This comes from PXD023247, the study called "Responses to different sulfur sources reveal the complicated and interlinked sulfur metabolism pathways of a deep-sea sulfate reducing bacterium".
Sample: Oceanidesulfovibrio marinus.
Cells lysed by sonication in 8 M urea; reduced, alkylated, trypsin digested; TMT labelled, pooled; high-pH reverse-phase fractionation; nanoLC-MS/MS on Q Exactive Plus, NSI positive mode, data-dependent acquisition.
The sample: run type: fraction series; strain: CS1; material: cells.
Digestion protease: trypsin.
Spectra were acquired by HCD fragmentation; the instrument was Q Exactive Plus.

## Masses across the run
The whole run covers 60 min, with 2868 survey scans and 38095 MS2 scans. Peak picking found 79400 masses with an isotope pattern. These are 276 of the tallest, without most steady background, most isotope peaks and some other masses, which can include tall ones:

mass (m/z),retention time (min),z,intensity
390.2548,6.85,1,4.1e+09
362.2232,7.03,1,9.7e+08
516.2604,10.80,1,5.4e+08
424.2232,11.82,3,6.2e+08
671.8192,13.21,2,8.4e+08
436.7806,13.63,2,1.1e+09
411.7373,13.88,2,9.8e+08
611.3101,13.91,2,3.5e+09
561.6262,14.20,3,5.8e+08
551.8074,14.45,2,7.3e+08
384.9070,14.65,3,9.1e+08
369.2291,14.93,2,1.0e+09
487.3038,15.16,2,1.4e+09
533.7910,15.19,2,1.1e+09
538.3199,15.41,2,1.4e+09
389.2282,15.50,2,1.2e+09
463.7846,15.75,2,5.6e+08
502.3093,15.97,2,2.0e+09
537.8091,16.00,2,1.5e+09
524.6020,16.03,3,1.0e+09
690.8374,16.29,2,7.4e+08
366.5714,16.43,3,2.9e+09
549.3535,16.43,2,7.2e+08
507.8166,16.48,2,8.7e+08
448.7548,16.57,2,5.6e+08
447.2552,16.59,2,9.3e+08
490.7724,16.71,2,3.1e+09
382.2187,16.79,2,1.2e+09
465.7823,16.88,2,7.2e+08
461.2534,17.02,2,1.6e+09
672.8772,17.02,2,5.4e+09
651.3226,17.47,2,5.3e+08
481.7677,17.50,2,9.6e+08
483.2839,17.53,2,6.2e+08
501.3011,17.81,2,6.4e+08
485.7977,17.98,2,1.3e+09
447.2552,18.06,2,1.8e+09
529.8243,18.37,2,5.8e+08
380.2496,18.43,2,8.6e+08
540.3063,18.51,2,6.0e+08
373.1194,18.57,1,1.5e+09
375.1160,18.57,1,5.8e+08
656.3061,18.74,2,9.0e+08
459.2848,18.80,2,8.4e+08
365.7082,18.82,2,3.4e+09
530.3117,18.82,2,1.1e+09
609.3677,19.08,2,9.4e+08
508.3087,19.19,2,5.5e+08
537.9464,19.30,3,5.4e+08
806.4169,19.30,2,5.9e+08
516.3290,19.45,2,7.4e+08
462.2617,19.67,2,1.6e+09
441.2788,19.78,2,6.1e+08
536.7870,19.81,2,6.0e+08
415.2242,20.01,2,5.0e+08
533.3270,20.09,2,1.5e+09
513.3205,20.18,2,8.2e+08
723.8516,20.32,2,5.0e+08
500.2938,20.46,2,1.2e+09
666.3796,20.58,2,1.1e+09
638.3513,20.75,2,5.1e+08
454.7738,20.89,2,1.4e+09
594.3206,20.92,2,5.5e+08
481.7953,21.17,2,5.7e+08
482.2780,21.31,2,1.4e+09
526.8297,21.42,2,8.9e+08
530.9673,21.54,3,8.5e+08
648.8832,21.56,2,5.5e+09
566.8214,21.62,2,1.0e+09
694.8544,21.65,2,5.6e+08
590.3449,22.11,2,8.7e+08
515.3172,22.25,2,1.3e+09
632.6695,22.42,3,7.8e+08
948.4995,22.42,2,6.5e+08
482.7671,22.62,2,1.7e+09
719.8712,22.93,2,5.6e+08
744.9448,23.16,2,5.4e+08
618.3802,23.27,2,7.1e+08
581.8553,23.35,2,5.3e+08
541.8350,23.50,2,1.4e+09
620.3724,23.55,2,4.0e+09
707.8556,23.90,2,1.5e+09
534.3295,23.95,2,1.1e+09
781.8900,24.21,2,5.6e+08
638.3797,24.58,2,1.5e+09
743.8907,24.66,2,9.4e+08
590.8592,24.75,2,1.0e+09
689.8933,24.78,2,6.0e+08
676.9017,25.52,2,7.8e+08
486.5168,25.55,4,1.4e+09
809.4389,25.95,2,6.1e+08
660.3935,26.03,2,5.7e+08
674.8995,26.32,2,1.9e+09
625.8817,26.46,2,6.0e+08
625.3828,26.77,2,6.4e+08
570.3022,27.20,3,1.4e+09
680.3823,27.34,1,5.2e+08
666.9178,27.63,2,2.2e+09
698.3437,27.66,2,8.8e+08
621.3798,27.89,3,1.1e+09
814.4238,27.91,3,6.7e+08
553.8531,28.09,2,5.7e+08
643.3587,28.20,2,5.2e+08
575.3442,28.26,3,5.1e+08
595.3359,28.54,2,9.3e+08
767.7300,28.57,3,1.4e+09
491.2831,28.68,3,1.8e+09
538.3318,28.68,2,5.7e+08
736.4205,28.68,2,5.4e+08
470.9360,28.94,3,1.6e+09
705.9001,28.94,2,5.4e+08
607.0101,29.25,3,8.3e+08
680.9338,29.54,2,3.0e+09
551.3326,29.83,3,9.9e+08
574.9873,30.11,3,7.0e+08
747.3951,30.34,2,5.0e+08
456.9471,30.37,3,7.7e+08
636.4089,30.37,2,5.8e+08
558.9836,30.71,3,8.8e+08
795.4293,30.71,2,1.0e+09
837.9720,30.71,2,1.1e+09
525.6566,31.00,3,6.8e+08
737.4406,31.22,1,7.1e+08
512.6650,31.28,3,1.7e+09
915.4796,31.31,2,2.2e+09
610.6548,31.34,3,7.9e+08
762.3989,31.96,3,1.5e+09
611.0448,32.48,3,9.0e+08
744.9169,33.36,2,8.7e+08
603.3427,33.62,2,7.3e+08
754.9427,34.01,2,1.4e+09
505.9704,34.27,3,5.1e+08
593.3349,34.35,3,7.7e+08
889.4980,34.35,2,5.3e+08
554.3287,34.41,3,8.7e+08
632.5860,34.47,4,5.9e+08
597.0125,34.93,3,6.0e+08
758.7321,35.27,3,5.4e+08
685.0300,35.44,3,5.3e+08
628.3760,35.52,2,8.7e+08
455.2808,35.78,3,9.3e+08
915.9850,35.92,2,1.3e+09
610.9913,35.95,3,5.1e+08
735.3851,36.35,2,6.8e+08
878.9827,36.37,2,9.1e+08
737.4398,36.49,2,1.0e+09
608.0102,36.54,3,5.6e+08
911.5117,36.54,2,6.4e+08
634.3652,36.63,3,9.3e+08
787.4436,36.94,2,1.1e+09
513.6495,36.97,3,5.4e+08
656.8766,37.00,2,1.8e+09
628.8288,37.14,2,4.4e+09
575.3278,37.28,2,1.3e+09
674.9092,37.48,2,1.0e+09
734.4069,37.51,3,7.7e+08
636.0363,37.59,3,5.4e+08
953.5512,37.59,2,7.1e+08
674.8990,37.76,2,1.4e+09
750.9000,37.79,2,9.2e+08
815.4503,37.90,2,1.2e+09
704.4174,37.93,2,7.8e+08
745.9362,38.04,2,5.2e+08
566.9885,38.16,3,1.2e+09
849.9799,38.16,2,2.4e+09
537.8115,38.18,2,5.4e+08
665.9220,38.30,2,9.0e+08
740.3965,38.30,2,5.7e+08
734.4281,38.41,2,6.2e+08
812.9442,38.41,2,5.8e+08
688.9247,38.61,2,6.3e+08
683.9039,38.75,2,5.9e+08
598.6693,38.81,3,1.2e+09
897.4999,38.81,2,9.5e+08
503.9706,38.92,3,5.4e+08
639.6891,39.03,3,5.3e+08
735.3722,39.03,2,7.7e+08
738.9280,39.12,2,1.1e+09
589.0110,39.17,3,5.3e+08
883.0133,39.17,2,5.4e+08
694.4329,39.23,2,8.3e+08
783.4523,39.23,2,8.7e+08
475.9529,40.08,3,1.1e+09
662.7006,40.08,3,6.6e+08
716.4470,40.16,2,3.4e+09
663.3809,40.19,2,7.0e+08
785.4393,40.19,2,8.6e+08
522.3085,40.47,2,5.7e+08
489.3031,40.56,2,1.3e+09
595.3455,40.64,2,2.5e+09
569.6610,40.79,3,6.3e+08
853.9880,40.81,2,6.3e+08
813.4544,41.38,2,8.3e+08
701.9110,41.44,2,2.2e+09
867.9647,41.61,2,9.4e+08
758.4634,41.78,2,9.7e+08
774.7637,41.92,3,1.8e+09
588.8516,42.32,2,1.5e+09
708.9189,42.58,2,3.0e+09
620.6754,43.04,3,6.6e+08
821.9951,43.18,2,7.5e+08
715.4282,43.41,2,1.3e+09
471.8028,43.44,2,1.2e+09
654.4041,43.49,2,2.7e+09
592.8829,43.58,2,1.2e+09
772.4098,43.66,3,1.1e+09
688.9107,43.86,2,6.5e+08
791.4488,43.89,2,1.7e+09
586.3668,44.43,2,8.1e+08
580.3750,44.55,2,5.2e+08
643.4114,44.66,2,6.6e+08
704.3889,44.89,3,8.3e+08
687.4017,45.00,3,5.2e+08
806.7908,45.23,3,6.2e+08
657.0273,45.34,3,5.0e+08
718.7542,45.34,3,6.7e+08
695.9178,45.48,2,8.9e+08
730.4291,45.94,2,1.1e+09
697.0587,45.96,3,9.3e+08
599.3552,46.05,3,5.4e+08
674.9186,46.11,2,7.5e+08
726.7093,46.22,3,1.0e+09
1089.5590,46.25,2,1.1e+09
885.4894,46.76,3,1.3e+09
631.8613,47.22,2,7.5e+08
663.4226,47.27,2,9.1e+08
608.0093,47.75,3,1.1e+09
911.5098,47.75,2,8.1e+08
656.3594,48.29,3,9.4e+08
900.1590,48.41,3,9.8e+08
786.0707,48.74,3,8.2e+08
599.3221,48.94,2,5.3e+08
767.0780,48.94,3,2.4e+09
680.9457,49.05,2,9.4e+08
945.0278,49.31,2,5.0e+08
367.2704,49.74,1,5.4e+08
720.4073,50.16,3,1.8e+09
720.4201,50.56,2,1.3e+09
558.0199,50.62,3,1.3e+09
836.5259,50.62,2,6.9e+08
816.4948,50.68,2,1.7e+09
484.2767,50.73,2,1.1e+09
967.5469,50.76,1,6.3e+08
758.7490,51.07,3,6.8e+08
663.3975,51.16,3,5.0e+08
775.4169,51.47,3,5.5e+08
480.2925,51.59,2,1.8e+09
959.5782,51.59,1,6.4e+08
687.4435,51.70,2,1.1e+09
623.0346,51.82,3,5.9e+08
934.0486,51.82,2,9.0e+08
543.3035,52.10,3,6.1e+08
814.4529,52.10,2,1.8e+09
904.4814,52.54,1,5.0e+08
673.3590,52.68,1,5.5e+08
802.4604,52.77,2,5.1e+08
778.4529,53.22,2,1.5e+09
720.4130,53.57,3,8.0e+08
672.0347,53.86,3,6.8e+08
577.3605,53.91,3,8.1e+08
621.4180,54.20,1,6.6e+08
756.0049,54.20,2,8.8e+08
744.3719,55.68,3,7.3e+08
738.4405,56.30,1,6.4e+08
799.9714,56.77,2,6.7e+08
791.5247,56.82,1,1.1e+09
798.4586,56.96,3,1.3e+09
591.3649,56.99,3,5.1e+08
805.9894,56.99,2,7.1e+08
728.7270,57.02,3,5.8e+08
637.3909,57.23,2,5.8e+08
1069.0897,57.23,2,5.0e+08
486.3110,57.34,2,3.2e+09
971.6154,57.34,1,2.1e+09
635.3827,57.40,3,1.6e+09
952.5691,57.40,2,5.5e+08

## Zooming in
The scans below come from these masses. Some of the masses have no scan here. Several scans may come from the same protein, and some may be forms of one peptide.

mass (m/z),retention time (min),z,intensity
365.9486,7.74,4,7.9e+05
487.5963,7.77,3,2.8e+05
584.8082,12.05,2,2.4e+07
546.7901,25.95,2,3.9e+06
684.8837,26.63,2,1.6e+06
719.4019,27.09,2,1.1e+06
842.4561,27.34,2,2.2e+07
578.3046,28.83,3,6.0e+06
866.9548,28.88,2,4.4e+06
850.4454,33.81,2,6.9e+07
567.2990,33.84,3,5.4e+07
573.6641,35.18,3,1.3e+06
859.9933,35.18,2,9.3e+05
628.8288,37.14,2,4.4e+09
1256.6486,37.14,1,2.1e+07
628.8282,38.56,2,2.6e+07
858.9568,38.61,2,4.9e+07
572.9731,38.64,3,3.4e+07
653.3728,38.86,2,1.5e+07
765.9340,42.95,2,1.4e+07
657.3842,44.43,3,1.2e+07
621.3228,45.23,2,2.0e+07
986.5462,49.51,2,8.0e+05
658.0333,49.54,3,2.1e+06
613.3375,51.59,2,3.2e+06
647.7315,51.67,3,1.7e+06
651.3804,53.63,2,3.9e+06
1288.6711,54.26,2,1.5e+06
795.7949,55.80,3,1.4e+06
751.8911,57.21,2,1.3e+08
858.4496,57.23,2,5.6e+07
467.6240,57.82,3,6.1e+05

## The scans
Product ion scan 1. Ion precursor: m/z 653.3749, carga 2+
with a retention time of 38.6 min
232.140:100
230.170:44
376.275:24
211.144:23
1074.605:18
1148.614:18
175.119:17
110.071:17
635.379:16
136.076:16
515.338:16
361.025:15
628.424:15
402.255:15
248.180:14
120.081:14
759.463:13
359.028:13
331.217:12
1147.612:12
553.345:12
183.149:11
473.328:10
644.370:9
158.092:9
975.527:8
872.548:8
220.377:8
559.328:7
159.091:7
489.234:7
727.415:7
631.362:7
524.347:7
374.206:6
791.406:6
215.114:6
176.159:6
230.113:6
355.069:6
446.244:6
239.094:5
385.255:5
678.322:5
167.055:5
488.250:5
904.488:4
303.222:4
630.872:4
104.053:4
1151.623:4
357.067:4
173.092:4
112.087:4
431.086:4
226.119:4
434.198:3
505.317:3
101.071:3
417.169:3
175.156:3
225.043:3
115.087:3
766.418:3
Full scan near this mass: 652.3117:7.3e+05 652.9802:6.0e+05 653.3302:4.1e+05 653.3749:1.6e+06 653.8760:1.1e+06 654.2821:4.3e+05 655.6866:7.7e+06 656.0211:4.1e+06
Matched peaks: Imm-M (104.053); Imm-R-NH3 (112.087); y1-NH3 (158.092); y1 (175.119); y2-NH3 (215.114); cleaved tag (230.170); y2 (232.140); a1 (303.222); b1 (331.217); b2 (402.255); y4-NH3 (417.169); y4 (434.198); b3 (515.338); b4 (628.424); precursor-H2O(2+) (644.370); y6 (678.322); b5 (759.463); y7 (791.406); b6 (872.548); y8 (904.488); y9 (975.527); b8 (1074.605)
Assignment: (tmt)-TAIIMLSDGR
Confidence in the match: confident, 99%
Protein: OmpA-like domain-containing protein (DQK91_12675, A0A6P1ZG84)

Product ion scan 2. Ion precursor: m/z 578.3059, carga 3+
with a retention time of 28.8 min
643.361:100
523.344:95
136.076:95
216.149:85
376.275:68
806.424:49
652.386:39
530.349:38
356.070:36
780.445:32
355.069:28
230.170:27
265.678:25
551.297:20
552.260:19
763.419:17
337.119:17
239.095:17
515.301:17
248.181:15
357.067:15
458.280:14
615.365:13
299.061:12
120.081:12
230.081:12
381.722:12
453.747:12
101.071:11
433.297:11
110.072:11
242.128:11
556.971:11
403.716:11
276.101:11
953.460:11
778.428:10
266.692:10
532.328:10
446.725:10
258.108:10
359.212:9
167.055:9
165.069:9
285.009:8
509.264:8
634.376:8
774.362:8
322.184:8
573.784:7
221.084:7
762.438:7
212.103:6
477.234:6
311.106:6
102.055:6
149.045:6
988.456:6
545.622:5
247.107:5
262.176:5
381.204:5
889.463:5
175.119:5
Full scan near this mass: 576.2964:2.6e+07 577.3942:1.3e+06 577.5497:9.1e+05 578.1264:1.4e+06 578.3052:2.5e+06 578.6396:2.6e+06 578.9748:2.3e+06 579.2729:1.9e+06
Matched peaks: Imm-Q (101.071); Imm-E (102.055); Imm-F (120.081); Imm-Y (136.076); cleaved tag (230.170); int(QE) (258.108); y2(2+) (262.176); int(M(ox)Q) (276.101); int(YM(ox)) (311.106); b1 (359.212); y1 (376.275); y4-H2O(2+) (381.722); b2 (458.280); b3 (515.301); y2 (523.344); precursor-CH4SO(3+) (556.971); a4 (615.365); y3-H2O (634.376); b4 (643.361); y3 (652.386); y4-H2O (762.438); y4-NH3 (763.419); a5 (778.428); y4 (780.445); b5 (806.424); b6-CH4SO (889.463); b6 (953.460)
Assignment: (tmt)-EVGQYM(ox)QEFK(tmt)
Confidence in the match: confident, 99%
Protein: UDP-glucose 6-dehydrogenase (DQK91_06730, A0A6P1ZMD2)

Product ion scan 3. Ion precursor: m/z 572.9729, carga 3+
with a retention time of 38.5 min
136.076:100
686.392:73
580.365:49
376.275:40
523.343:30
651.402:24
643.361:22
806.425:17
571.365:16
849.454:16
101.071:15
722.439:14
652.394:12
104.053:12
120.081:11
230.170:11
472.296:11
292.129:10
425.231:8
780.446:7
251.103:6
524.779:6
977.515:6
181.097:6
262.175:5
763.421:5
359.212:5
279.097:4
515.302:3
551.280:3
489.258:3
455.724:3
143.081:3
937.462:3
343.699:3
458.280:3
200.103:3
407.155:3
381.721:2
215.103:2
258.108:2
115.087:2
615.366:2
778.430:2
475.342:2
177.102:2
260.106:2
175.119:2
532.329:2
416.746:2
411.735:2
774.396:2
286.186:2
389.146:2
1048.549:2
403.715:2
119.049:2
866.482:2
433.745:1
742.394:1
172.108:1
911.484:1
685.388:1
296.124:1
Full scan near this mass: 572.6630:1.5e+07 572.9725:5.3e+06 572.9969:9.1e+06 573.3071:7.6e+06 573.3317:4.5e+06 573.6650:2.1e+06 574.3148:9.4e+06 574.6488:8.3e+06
Relative to scan 2, this peptide measures about 16.00 Da lighter. Shared peaks include that scan's b2, b3, b4, b5, y1, y2, y2(2+) and y4. Moved by the same mass: that scan's b6 to 937.462.
Matched peaks: Imm-Q (101.071); Imm-M (104.053); Imm-F (120.081); Imm-Y (136.076); cleaved tag (230.170); int(QE) (258.108); int(MQ) (260.106); y2(2+) (262.175); int(QY) (292.129); b1 (359.212); y1 (376.275); y4-H2O(2+) (381.721); int(MQE) (389.146); b2 (458.280); b3 (515.302); y2 (523.343); a4 (615.366); b4 (643.361); y4-NH3 (763.421); a5 (778.430); y4 (780.446); b5 (806.425); y5 (911.484); b6 (937.462)
Assignment: (tmt)-EVGQYMQEFK(tmt)
Confidence in the match: confident, 99%
Protein: UDP-glucose 6-dehydrogenase (DQK91_06730, A0A6P1ZMD2)

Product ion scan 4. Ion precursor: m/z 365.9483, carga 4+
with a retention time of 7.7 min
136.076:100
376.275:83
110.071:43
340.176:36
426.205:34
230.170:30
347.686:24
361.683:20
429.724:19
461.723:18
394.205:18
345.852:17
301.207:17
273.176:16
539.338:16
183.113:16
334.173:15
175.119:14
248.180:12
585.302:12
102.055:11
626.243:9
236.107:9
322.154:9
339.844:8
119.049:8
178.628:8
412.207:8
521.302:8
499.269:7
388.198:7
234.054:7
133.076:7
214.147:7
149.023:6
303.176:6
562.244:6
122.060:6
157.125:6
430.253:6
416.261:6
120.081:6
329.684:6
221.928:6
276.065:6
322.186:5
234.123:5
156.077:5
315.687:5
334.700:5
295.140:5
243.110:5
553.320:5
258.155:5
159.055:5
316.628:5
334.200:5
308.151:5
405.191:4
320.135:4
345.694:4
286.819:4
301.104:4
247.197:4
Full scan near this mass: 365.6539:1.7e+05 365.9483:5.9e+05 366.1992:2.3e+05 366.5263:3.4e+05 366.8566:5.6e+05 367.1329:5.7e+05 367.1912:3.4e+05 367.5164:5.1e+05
Matched peaks: Imm-E (102.055); Imm-H (110.071); Imm-Y (136.076); cleaved tag (230.170); b1 (301.207); b6(3+) (308.151); b4(2+) (361.683); y1 (376.275); b5(2+) (426.205); b6(2+) (461.723); b3-CH4SO (521.302); y2 (539.338); b3 (585.302)
Assignment: (tmt)-AM(ox)HHEAYK(tmt)
Confidence in the match: confident, 98%
Protein: OmpA-like domain-containing protein (DQK91_12675, A0A6P1ZG84)

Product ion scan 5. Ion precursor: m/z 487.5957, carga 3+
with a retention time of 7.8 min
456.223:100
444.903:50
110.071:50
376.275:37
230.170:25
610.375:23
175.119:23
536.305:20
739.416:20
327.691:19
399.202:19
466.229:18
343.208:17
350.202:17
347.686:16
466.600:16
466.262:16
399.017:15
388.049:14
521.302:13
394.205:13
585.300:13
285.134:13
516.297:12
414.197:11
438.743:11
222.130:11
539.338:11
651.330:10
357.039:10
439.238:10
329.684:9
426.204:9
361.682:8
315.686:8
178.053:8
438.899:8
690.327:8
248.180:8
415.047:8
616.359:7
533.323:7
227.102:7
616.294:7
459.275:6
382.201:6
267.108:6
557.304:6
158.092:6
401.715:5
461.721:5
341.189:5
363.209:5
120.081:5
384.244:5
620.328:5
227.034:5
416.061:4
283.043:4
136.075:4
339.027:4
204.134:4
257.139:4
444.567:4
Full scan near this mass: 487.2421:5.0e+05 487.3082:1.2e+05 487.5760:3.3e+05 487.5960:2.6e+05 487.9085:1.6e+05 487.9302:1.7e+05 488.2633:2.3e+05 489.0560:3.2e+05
Same neutral mass as scan 4, in a different charge state and at about the same time. Recurring here: scan 4's b3, b4(2+), b5(2+), b6(2+), y1 and y2.
Matched peaks: Imm-H (110.071); Imm-Y (136.075); cleaved tag (230.170); b4(2+) (361.682); y1 (376.275); b2-CH4SO (384.244); b5(2+) (426.204); y5(2+) (438.743); b6(2+) (461.721); precursor-CH4SO(3+) (466.262); precursor-CH4SO(3+) 13C (466.600); b3-CH4SO (521.302); y2 (539.338); a3 (557.304); b3 (585.300); y3 (610.375); y4 (739.416)
Assignment: (tmt)-AM(ox)HHEAYK(tmt)
Confidence in the match: confident, 98%
Protein: OmpA-like domain-containing protein (DQK91_12675, A0A6P1ZG84)

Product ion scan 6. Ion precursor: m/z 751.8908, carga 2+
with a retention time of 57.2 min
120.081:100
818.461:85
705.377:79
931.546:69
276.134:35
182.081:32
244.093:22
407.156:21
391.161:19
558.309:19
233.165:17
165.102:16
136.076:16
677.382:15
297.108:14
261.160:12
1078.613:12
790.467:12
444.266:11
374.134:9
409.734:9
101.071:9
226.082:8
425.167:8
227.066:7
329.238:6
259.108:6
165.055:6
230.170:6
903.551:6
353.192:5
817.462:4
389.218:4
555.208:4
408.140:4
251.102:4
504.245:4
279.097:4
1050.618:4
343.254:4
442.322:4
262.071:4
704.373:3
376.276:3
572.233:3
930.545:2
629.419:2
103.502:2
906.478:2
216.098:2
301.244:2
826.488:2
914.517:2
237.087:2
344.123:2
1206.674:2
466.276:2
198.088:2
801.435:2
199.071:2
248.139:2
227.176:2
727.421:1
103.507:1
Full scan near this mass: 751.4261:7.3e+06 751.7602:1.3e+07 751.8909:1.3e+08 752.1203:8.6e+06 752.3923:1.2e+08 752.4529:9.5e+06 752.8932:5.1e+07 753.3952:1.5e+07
Matched peaks: Imm-Q (101.071); Imm-F (120.081); Imm-Y (136.076); y1 (182.081); int(QD-CO) (216.098); int(IL) (227.176); cleaved tag (230.170); int(FI-CO) (233.165); int(QD) (244.093); int(FQ-CO) (248.139); int(FI) (261.160); int(FQ) (276.134); y2-H2O (279.097); y2 (297.108); a1 (301.244); b1 (329.238); int(LFQ) (389.218); int(FQD) (391.161); y3-H2O (407.156); y3-NH3 (408.140); y3 (425.167); b2 (444.266); int(LFQD) (504.245); y4-NH3 (555.208); b3 (558.309); y4 (572.233); a4 (677.382); b4 (705.377); a5 (790.467); b5-NH3 (801.435); b5 (818.461); a6 (903.551); b6-NH3 (914.517); b6 (931.546); a7 (1050.618); b7 (1078.613); b8 (1206.674)
Assignment: (tmt)-VDNFILFQDY
Confidence in the match: confident, 99%
Protein: OmpA-like domain-containing protein (DQK91_12675, A0A6P1ZG84)

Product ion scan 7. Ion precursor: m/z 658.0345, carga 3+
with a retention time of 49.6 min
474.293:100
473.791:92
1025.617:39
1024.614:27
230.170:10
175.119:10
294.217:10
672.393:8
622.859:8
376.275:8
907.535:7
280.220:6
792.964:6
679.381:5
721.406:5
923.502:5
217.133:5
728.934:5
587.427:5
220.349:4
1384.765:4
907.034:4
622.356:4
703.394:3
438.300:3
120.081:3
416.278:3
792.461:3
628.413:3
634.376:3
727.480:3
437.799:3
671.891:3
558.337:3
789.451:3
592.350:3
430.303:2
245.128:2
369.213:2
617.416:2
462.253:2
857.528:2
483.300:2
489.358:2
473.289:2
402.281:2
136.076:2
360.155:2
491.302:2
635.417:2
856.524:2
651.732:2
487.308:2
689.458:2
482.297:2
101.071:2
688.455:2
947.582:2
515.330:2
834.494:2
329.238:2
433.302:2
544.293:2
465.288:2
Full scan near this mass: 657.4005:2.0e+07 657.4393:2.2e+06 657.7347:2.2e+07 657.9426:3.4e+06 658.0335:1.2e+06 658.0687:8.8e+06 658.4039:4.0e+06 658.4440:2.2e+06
Matched peaks: Imm-Q (101.071); Imm-F (120.081); cleaved tag (230.170); y1 (376.275); y6(2+) (462.253); y2-H2O (473.289); b3 (487.308); y2 (491.302); y3 (592.350); b4 (634.376); y4 (679.381); b5-H2O (703.394); b5 (721.406); b6 (834.494); y6 (923.502)
Assignment: (tmt)-GSLFSLSQPFSTDK(tmt)
Confidence in the match: fairly confident, 90%
Protein: Tetratricopeptide repeat protein (E8L03_18145, A0ABX6NKH8)
Probably co-isolated: (tmt)-K(tmt)PFDPAEVIQIVR/3 at m/z 657.40, with y1 (175.119); y4 (515.330); y5 (628.413); y6 (727.480); y7 (856.524); y9 (1024.614)

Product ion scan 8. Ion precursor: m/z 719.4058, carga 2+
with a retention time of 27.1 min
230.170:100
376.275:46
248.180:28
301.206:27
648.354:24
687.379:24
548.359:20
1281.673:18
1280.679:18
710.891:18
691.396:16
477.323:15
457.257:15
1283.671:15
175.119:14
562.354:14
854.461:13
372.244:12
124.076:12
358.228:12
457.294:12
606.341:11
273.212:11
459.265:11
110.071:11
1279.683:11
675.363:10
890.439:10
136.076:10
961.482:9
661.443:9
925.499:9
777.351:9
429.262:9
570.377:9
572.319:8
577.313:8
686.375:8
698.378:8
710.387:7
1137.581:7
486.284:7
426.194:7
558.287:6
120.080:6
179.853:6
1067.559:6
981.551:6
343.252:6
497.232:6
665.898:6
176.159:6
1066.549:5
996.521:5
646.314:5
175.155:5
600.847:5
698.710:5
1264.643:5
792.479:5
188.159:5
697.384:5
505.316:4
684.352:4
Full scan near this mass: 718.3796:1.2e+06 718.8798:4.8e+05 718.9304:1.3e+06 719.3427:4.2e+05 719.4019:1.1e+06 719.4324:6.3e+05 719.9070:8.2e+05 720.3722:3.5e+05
Matched peaks: cleaved tag (230.170); a1 (273.212); b1 (301.206); b2 (372.244); y1 (376.275); y2 (477.323); b3 (486.284); y3 (548.359); b4 (646.314); y4 (661.443); precursor-H2O(2+) (710.387); precursor-NH3(2+) (710.891); b5 (777.351); y5 (792.479); b6 (890.439); b7 (961.482); y7 (1066.549); y7 13C (1067.559); y8 (1137.581)
Assignment: (tmt)-AANC(cam)MLATK(tmt)
Confidence in the match: confident, 99%
Protein: UDP-glucose 6-dehydrogenase (DQK91_06730, A0A6P1ZMD2)

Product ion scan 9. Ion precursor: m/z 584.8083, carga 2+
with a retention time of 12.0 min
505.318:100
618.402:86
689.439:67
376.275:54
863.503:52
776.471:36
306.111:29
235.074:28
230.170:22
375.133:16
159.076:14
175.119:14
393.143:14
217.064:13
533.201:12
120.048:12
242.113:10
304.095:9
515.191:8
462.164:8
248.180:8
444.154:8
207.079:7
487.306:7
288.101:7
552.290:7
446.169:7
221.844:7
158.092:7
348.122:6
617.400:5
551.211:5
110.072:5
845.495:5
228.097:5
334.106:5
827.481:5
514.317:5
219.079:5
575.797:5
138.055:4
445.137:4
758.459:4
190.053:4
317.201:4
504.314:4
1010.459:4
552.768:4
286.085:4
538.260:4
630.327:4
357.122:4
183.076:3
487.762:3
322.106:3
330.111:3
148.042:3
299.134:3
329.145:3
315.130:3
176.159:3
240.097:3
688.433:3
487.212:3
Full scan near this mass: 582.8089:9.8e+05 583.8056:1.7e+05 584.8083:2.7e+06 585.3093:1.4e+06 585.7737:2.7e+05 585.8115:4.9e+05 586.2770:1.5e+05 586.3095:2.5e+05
Matched peaks: b2 (159.076); int(M(ox)S-CO) (207.079); int(M(ox)S-H2O) (217.064); int(AM(ox)) (219.079); cleaved tag (230.170); int(M(ox)S) (235.074); b3-CH4SO (242.113); b3-H2O (288.101); int(M(ox)SS-H2O) (304.095); b3 (306.111); int(M(ox)SS) (322.106); b4-CH4SO (329.145); b4-H2O (375.133); y1 (376.275); b4 (393.143); b5-H2O (462.164); b6-CH4SO (487.212); y2-H2O (487.306); y2 (505.318); b6-H2O (533.201); b6 (551.211); precursor-H2O(2+) (575.797); y3 (618.402); y4 (689.439); y5-H2O (758.459); y5 (776.471); y6-H2O (845.495); y6 (863.503)
Assignment: SAM(ox)SSAIEK(tmt)
Confidence in the match: confident, 99%
Protein: OmpA-like domain-containing protein (DQK91_12675, A0A6P1ZG84)

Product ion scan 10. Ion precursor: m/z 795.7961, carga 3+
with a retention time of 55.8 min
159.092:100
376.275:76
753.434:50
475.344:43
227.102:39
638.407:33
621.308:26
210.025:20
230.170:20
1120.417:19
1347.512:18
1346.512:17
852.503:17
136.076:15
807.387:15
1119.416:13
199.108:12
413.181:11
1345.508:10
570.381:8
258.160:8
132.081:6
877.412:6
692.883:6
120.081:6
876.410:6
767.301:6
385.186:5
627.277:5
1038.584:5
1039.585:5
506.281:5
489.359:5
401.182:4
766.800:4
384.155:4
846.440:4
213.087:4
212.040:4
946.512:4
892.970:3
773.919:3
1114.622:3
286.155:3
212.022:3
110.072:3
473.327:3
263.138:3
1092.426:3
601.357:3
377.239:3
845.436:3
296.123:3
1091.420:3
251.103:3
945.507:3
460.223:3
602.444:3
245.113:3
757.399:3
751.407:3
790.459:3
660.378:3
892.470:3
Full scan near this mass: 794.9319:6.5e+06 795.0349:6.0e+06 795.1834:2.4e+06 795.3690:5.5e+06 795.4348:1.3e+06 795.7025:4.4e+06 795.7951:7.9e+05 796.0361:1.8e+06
Matched peaks: cleaved tag (230.170); y1 (376.275); b2 (460.223); y2 (489.359); y3 (602.444); b8(2+) (692.883); b9(2+) (757.399); b12(2+) (892.470); b12(2+) 13C (892.970); b4-H2O (946.512)
Assignment: (tmt)-DDM(ox)K(tmt)PILD(-h2o)EAAQIIK(tmt)
Confidence in the match: doubtful, 25%
Other candidates: (tmt)-D(-h2o)DM(ox)K(tmt)PILDEAAQIIK(tmt) [doubtful, 5%]; (tmt)-DD(-h2o)M(ox)K(tmt)PILDEAAQIIK(tmt) [doubtful, 5%]
Localization is not certain.
Protein: OmpA-like domain-containing protein (DQK91_12675, A0A6P1ZG84), if the peptide is right

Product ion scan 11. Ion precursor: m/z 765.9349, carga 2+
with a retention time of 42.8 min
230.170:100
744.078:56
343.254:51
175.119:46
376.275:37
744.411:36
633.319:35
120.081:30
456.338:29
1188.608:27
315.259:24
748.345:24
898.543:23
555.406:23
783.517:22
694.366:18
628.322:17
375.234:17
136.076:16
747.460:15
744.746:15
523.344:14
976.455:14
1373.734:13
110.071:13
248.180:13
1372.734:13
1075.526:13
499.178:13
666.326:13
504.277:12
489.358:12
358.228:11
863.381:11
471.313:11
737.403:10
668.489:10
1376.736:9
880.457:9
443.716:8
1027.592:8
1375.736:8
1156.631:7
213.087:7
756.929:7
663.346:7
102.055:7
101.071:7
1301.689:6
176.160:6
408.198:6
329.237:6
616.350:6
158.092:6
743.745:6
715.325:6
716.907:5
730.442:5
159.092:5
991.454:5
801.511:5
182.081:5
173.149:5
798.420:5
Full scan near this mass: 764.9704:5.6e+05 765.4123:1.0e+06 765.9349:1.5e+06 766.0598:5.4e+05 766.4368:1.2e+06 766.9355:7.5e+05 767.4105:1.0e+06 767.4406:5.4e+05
Matched peaks: Imm-E (102.055); y1-NH3 (158.092); y1 (175.119); cleaved tag (230.170); a1 (315.259); b1 (343.254); y3 (375.234); b2 (456.338); y4 (504.277); b3 (555.406); y5 (633.319); b4 (668.489); y6 (748.345); precursor-H2O(2+) (756.929); b5 (783.517); y7 (863.381); b6 (898.543); y8 (976.455); b7 (1027.592); y9 (1075.526); b8 (1156.631); y10 (1188.608)
Assignment: (tmt)-ILVIDDEESIR
Confidence in the match: confident, 99%
Protein: Sigma-54-dependent Fis family transcriptional regulator (E8L03_17315, A0ABX6NLL5)

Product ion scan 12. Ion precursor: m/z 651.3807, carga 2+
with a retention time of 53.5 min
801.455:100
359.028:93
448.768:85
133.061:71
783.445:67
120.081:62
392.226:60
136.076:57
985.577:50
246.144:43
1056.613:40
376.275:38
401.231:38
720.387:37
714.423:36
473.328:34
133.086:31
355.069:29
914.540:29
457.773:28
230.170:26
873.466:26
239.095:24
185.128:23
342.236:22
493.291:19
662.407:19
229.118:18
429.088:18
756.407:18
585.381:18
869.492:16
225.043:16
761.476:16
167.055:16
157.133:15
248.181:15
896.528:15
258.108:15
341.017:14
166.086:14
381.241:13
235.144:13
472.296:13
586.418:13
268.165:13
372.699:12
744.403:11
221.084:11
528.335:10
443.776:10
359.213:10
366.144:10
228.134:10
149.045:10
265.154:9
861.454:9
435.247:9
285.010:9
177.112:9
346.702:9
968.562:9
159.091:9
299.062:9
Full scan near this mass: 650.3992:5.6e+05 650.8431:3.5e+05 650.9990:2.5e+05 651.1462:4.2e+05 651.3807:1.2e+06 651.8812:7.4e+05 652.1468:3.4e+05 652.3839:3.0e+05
Matched peaks: y1 (133.061); y2-H2O (228.134); y2-NH3 (229.118); cleaved tag (230.170); y2 (246.144); b1 (359.213); b2 (472.296); b3 (585.381); b4 (714.423); b5-H2O (783.445); b5 (801.455); b6-H2O (896.528); b6 (914.540); b7 (985.577); b8 (1056.613)
Assignment: (tmt)-EILESIAALN
Confidence in the match: confident, 99%
Protein: OmpA-like domain-containing protein (DQK91_12675, A0A6P1ZG84)

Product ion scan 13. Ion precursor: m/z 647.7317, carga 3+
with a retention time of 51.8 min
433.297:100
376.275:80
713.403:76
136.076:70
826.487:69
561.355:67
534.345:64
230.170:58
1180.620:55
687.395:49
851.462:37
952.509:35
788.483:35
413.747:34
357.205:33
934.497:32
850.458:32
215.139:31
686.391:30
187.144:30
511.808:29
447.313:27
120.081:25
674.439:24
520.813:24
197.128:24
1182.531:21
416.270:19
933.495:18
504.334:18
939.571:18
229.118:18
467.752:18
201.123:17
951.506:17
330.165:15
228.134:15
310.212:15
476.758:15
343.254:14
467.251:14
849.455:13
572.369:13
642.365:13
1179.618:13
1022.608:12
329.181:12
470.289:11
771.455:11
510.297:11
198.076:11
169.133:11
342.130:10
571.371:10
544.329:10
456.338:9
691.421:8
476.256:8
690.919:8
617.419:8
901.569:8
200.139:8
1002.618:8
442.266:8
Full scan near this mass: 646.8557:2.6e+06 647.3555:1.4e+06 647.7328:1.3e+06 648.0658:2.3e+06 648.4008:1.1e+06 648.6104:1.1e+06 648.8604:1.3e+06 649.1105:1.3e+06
Matched peaks: cleaved tag (230.170); int(TLN) (329.181); y1 (376.275); b2 (416.270); y2 (433.297); int(ITLN) (442.266); y3-NH3 (544.329); y3 (561.355); b4 (642.365); y4 (674.439); b5 (713.403); y5-NH3 (771.455); y5 (788.483); b6 (826.487); y6 (901.569); b7 (939.571); y7 (1002.618); b8-H2O (1022.608)
Assignment: (tmt)-SVPEAIITLNLQGK(tmt)
Confidence in the match: confident, 99%
Protein: Sigma-54-dependent Fis family transcriptional regulator (E8L03_17315, A0ABX6NLL5)

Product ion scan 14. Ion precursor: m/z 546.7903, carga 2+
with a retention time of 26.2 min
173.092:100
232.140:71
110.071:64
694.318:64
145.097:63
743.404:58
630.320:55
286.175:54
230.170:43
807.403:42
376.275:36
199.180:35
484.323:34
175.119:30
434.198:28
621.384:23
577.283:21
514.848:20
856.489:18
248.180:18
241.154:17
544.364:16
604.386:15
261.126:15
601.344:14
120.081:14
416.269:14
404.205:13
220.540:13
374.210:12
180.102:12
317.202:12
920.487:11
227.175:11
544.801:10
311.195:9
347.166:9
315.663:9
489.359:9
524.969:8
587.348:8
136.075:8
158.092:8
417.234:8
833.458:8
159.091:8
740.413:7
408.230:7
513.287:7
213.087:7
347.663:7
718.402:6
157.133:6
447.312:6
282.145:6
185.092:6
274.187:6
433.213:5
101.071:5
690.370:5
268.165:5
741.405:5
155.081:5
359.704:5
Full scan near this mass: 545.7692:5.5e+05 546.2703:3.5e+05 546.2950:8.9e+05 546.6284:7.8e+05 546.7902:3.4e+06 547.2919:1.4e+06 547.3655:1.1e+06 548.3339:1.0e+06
Compared with scan 1, this peptide measures about 213.17 Da lighter. The peaks in common include scan 1's y1, y2 and y4.
Matched peaks: a2 (145.097); b2-H2O (155.081); y1-NH3 (158.092); b2 (173.092); y1 (175.119); int(II-CO) (199.180); int(II) (227.175); y2 (232.140); int(IM(ox)) (261.126); b3-H2O (268.165); b3 (286.175); y6-CH4SO(2+) (315.663); y3 (347.166); y6(2+) (347.663); int(IIM(ox)) (374.210); y7(2+) (404.205); y4 (434.198); y6-CH4SO (630.320); y6 (694.318); y7-CH4SO (743.404); y7 (807.403); y8-CH4SO (856.489); y8 (920.487)
Assignment: TAIIM(ox)LSDGR
Confidence in the match: confident, 99%
Protein: OmpA-like domain-containing protein (DQK91_12675, A0A6P1ZG84)

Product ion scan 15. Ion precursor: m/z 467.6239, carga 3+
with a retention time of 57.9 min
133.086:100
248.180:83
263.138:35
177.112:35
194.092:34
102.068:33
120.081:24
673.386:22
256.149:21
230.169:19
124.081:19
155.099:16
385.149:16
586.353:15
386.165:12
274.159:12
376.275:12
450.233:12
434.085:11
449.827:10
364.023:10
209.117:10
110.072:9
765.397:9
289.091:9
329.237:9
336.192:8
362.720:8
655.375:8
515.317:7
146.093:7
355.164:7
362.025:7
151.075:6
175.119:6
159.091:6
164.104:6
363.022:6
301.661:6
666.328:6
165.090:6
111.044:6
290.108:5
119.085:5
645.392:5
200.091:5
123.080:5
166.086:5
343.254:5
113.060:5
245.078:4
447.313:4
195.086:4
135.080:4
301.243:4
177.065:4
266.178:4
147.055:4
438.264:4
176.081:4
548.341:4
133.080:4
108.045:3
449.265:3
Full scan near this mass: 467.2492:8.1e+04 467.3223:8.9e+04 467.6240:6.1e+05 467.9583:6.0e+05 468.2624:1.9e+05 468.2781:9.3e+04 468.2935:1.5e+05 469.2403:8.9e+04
Matched peaks: -
Assignment: no peptide assigned

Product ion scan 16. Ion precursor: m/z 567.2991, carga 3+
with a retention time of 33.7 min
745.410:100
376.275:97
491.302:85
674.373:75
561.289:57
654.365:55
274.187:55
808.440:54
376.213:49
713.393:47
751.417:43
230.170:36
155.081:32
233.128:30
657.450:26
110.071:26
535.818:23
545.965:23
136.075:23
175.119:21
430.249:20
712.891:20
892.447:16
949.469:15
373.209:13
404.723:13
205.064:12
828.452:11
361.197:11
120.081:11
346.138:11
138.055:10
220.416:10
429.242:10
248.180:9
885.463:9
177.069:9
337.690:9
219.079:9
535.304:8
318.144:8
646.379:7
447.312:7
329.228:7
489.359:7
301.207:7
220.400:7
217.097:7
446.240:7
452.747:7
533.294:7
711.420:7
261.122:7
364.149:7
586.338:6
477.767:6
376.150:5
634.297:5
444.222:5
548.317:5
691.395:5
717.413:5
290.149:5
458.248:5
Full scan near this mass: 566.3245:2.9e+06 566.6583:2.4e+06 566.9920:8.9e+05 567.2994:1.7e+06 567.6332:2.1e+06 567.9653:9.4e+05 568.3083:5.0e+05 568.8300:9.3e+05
Matched peaks: Imm-Y (136.075); int(GP) (155.081); int(M(ox)G-CO) (177.069); int(M(ox)G) (205.064); int(AM(ox)) (219.079); cleaved tag (230.170); int(PY-CO) (233.128); int(PY) (261.122); b1 (301.207); int(GPY) (318.144); int(PYD) (376.150); y4(2+) (376.213); y1 (376.275); y5(2+) (404.723); b2 (430.249); y2 (491.302); a3 (533.294); precursor-CH4SO(3+) (545.965); b3 (561.289); a4 (646.379); y3 (654.365); b4 (674.373); a5 (717.413); b5 (745.410); y4 (751.417); y5 (808.440); b6-CH4SO (828.452); b7-CH4SO (885.463); b6 (892.447); b7 (949.469)
Assignment: (tmt)-AEMLAM(ox)GPYDK(tmt)
Confidence in the match: confident, 99%
Protein: OmpA-like domain-containing protein (DQK91_12675, A0A6P1ZG84)

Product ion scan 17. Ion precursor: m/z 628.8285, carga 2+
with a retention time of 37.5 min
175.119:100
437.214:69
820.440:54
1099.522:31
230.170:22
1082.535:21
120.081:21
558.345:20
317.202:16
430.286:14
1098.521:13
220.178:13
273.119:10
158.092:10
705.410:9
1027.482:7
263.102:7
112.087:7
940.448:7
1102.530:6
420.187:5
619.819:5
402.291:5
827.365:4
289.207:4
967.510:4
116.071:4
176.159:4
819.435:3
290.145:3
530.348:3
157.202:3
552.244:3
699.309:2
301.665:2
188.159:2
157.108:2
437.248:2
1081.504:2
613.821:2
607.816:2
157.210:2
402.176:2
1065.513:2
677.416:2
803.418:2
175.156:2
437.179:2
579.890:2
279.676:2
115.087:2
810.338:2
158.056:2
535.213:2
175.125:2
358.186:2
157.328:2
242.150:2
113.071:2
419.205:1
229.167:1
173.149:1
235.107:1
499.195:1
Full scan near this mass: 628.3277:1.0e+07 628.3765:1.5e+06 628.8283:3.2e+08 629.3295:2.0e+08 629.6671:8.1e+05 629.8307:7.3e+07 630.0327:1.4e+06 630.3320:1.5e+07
Matched peaks: Imm-R-NH3 (112.087); Imm-F (120.081); y1-H2O (157.108); y1-NH3 (158.092); y1 (175.119); cleaved tag (230.170); int(FD-CO) (235.107); int(IQ) (242.150); int(FD) (263.102); y2-NH3 (273.119); a1 (289.207); y2 (290.145); b1 (317.202); a2 (402.291); y3-H2O (419.205); y3-NH3 (420.187); b2 (430.286); y3 (437.214); a3 (530.348); y4-NH3 (535.213); y4 (552.244); b3 (558.345); precursor-H2O(2+) (619.819); a4 (677.416); y5 (699.309); b4 (705.410); b5-NH3 (803.418); y6-NH3 (810.338); b5 (820.440); y6 (827.365); y7 (940.448); b6 (967.510); b7-NH3 (1065.513); b7 (1082.535)
Assignment: (tmt)-SIQFDFDR
Confidence in the match: confident, 99%
Protein: OmpA-like domain-containing protein (DQK91_12675, A0A6P1ZG84)

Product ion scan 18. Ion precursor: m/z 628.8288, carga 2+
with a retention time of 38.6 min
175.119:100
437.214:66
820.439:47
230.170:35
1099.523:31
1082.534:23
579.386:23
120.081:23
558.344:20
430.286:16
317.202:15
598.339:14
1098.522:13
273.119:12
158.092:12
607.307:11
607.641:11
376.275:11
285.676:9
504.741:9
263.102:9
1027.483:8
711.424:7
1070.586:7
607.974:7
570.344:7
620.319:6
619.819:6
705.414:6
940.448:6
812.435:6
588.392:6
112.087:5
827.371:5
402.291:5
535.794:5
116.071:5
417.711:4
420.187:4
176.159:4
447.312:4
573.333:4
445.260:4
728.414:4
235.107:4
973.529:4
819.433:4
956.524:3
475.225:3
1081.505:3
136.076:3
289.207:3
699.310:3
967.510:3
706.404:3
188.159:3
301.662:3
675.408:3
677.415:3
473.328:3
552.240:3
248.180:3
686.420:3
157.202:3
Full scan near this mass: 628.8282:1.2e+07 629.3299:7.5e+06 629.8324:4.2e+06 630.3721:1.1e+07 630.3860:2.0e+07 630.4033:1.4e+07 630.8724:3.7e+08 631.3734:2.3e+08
The same precursor as scan 17. Recurring here: scan 17's b6, b7, y1, y3, y4, y5, y6 and y7.
Matched peaks: Imm-R-NH3 (112.087); Imm-F (120.081); y1-NH3 (158.092); y1 (175.119); cleaved tag (230.170); int(FD-CO) (235.107); int(FD) (263.102); y2-NH3 (273.119); a1 (289.207); b1 (317.202); a2 (402.291); y3-NH3 (420.187); b2 (430.286); y3 (437.214); y4 (552.240); b3 (558.344); precursor-H2O(2+) (619.819); precursor-NH3(2+) (620.319); a4 (677.415); y5 (699.310); b4 (705.414); b5 (820.439); y6 (827.371); y7 (940.448); b6 (967.510); b7 (1082.534)
Assignment: (tmt)-SIQFDFDR
Confidence in the match: confident, 99%
Protein: OmpA-like domain-containing protein (DQK91_12675, A0A6P1ZG84)

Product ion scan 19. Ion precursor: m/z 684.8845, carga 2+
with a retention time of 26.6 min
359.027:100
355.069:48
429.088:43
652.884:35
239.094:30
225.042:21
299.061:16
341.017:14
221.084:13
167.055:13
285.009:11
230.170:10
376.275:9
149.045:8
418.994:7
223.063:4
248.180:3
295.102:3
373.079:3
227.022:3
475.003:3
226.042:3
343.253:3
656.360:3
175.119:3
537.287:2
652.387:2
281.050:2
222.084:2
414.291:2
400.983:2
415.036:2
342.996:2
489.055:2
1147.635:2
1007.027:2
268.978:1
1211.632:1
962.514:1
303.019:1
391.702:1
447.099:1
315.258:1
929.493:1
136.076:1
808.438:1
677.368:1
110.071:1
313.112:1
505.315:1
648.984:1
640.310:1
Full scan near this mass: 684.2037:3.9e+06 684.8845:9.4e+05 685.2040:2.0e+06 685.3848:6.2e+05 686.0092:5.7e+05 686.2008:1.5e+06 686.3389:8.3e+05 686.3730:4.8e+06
Matched peaks: Imm-Y (136.076); cleaved tag (230.170); a1 (315.258); b1 (343.253); y1 (376.275); b2 (414.291); precursor-CH4SO(2+) (652.884); y5 (808.438); b7-CH4SO (929.493); y7-CH4SO (962.514)
Assignment: (tmt)-LAM(ox)GPYDK(tmt)
Confidence in the match: tentative, 40%
Protein: OmpA-like domain-containing protein (DQK91_12675, A0A6P1ZG84), if the peptide is right

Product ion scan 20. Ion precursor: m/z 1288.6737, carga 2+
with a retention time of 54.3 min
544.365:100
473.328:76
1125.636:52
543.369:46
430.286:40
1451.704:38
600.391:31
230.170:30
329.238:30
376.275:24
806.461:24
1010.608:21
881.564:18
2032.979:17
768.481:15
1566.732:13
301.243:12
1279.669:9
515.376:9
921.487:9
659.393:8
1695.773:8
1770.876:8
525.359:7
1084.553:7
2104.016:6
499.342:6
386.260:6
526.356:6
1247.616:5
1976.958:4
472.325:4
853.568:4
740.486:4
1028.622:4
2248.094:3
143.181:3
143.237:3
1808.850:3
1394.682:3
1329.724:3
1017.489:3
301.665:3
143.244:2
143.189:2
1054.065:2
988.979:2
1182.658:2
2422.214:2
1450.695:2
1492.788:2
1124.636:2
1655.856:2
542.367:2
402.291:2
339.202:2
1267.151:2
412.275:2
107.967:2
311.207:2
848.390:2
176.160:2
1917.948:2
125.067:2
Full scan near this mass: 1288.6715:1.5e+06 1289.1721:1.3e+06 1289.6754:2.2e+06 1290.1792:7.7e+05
Matched peaks: -
Assignment: unassigned

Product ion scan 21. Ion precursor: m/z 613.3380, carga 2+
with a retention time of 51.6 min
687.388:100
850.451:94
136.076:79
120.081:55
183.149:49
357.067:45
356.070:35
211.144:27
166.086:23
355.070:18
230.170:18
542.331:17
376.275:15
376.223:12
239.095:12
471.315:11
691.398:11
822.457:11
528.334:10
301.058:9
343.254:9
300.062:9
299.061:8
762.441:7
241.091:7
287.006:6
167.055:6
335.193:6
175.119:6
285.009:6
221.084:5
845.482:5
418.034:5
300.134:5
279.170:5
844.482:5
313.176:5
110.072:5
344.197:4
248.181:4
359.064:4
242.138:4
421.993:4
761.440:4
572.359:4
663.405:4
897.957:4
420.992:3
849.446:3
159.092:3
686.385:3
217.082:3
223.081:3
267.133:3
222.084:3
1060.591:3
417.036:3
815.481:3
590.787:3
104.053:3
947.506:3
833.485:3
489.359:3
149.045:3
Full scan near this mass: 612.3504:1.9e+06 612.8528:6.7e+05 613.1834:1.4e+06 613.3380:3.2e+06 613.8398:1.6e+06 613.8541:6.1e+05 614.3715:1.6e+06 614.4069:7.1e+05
Matched peaks: Imm-F (120.081); Imm-Y (136.076); y1 (166.086); int(PI-CO) (183.149); int(PI) (211.144); int(TD) (217.082); cleaved tag (230.170); y2 (279.170); b1 (343.254); y3 (376.223); b2 (471.315); b3 (572.359); b4 (687.388); a5 (822.457); b5 (850.451); b6 (947.506); b7 (1060.591)
Assignment: (tmt)-IQTDYPIF
Confidence in the match: confident, 99%
Protein: OmpA-like domain-containing protein (DQK91_12675, A0A6P1ZG84)

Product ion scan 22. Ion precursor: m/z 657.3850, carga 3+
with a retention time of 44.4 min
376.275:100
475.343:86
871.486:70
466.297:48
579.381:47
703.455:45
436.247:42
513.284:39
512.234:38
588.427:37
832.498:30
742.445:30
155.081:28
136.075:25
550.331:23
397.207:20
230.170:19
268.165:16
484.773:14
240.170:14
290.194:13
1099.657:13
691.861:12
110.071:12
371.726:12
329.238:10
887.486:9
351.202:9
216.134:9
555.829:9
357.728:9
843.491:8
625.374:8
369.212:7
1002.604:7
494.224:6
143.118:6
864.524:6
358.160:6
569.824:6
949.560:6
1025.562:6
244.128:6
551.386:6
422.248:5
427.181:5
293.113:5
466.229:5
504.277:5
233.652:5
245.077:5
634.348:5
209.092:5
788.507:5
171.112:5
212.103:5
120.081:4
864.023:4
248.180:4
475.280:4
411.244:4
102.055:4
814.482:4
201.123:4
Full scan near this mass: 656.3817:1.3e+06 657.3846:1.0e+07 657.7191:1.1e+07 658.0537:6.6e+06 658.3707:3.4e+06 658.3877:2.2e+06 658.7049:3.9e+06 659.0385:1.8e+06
Matched peaks: Imm-E (102.055); Imm-H (110.071); Imm-Y (136.075); int(GL-CO) (143.118); int(PG) (155.081); int(GL) (171.112); cleaved tag (230.170); b2(2+) (233.652); int(ED) (245.077); int(PGL) (268.165); b3(2+) (290.194); int(YE) (293.113); b1 (329.238); int(LED) (358.160); b4(2+) (371.726); y1 (376.275); int(EPGL) (397.207); b5(2+) (436.247); b2 (466.297); y2 (475.343); b6(2+) (484.773); b7-H2O(2+) (504.277); int(PGLED) (512.234); b7(2+) (513.284); y8(2+) (550.331); a3 (551.386); b8(2+) (569.824); b3 (579.381); y3 (588.427); b9(2+) (634.348); b10(2+) (691.861); y4 (703.455); b4 (742.445); y5-H2O (814.482); y5 (832.498); a5 (843.491); b5 (871.486); y7 (1002.604); b7 (1025.562); y8 (1099.657)
Assignment: (tmt)-VHIYEPGLEDLVK(tmt)
Confidence in the match: confident, 99%
Protein: UDP-glucose 6-dehydrogenase (DQK91_06730, A0A6P1ZMD2)

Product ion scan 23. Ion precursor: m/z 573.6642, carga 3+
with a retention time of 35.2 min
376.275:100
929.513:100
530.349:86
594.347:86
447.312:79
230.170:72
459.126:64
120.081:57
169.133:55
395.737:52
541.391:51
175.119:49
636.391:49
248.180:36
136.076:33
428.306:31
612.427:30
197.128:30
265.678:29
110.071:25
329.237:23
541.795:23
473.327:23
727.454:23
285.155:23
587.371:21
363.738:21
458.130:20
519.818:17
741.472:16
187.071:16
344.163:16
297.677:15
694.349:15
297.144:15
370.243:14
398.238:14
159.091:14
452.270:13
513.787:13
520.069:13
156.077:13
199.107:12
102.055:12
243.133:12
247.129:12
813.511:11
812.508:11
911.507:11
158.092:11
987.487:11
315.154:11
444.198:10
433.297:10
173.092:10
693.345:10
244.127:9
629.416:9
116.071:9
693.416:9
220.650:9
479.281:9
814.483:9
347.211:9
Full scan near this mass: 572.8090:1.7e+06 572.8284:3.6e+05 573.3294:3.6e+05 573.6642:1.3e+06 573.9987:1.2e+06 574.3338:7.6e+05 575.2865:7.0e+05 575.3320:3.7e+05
Matched peaks: cleaved tag (230.170); y3-CH4SO(2+) (265.678); y3(2+) (297.677); b1 (329.237); int(PVM(ox)) (344.163); y4(2+) (347.211); y5-CH4SO(2+) (363.738); y1 (376.275); y5(2+) (395.737); b2 (428.306); y2 (447.312); y3-CH4SO (530.349); b3 (541.391); y3 (594.347); b4 (612.427); y4-CH4SO (629.416); y4 (693.416); b5 (727.454); b6 (814.483); b7-H2O (911.507); b7 (929.513)
Assignment: (tmt)-VVIADSDPVM(ox)AK(tmt)
Confidence in the match: confident, 99%
Protein: Tetratricopeptide repeat protein (E8L03_18145, A0ABX6NKH8)

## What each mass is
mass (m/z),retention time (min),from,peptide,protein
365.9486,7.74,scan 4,(tmt)-AM(ox)HHEAYK(tmt),OmpA-like domain-containing protein (A0A6P1ZG84)
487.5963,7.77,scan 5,(tmt)-AM(ox)HHEAYK(tmt),OmpA-like domain-containing protein (A0A6P1ZG84)
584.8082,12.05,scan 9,SAM(ox)SSAIEK(tmt),OmpA-like domain-containing protein (A0A6P1ZG84)
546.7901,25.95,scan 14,TAIIM(ox)LSDGR,OmpA-like domain-containing protein (A0A6P1ZG84)
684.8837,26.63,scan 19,(tmt)-LAM(ox)GPYDK(tmt) (only a guess),"OmpA-like domain-containing protein (A0A6P1ZG84), if the peptide is right"
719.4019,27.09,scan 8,(tmt)-AANC(cam)MLATK(tmt),UDP-glucose 6-dehydrogenase (A0A6P1ZMD2)
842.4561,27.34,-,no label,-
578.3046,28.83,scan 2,(tmt)-EVGQYM(ox)QEFK(tmt),UDP-glucose 6-dehydrogenase (A0A6P1ZMD2)
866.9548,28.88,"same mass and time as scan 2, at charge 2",(tmt)-EVGQYM(ox)QEFK(tmt),UDP-glucose 6-dehydrogenase (A0A6P1ZMD2)
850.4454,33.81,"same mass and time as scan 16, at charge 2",(tmt)-AEMLAM(ox)GPYDK(tmt),OmpA-like domain-containing protein (A0A6P1ZG84)
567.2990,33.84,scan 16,(tmt)-AEMLAM(ox)GPYDK(tmt),OmpA-like domain-containing protein (A0A6P1ZG84)
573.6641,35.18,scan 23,(tmt)-VVIADSDPVM(ox)AK(tmt),Tetratricopeptide repeat protein (A0ABX6NKH8)
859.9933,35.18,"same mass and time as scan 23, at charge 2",(tmt)-VVIADSDPVM(ox)AK(tmt),Tetratricopeptide repeat protein (A0ABX6NKH8)
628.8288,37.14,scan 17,(tmt)-SIQFDFDR,OmpA-like domain-containing protein (A0A6P1ZG84)
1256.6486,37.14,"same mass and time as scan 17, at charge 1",(tmt)-SIQFDFDR,OmpA-like domain-containing protein (A0A6P1ZG84)
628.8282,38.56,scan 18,(tmt)-SIQFDFDR,OmpA-like domain-containing protein (A0A6P1ZG84)
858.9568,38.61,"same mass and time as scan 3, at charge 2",(tmt)-EVGQYMQEFK(tmt),UDP-glucose 6-dehydrogenase (A0A6P1ZMD2)
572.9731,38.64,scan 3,(tmt)-EVGQYMQEFK(tmt),UDP-glucose 6-dehydrogenase (A0A6P1ZMD2)
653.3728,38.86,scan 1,(tmt)-TAIIMLSDGR,OmpA-like domain-containing protein (A0A6P1ZG84)
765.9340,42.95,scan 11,(tmt)-ILVIDDEESIR,Sigma-54-dependent Fis family transcriptional regulator (A0ABX6NLL5)
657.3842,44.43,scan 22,(tmt)-VHIYEPGLEDLVK(tmt),UDP-glucose 6-dehydrogenase (A0A6P1ZMD2)
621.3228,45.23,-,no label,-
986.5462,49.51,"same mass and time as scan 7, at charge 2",(tmt)-GSLFSLSQPFSTDK(tmt),Tetratricopeptide repeat protein (A0ABX6NKH8)
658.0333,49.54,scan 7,(tmt)-GSLFSLSQPFSTDK(tmt),Tetratricopeptide repeat protein (A0ABX6NKH8)
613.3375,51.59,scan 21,(tmt)-IQTDYPIF,OmpA-like domain-containing protein (A0A6P1ZG84)
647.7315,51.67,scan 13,(tmt)-SVPEAIITLNLQGK(tmt),Sigma-54-dependent Fis family transcriptional regulator (A0ABX6NLL5)
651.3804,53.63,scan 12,(tmt)-EILESIAALN,OmpA-like domain-containing protein (A0A6P1ZG84)
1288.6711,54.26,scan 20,no label,-
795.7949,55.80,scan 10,(tmt)-DDM(ox)K(tmt)PILD(-h2o)EAAQIIK(tmt) (only a guess),"OmpA-like domain-containing protein (A0A6P1ZG84), if the peptide is right"
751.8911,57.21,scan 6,(tmt)-VDNFILFQDY,OmpA-like domain-containing protein (A0A6P1ZG84)
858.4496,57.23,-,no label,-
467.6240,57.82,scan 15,no label,-

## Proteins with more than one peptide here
- Scans 1, 4, 5, 6, 9, 12, 14, 16, 17, 18 and 21: 8 peptides of OmpA-like domain-containing protein (DQK91_12675, A0A6P1ZG84). These scans cover residues 33-42, 47-54, 88-115, 139-148, 184-193 and 236-243 of its 340 residues. Scans 10 and 19 may belong here too.
- Scans 2, 3, 8 and 22: 3 peptides of UDP-glucose 6-dehydrogenase (DQK91_06730, A0A6P1ZMD2). These scans cover residues 44-56, 105-114 and 212-220 of its 445 residues.
- Scans 7 and 23: 2 peptides of Tetratricopeptide repeat protein (E8L03_18145, A0ABX6NKH8). These scans cover residues 17-28 and 111-124 of its 512 residues.
- Scans 11 and 13: 2 peptides of Sigma-54-dependent Fis family transcriptional regulator (E8L03_17315, A0ABX6NLL5). These scans cover residues 4-14 and 145-158 of its 570 residues.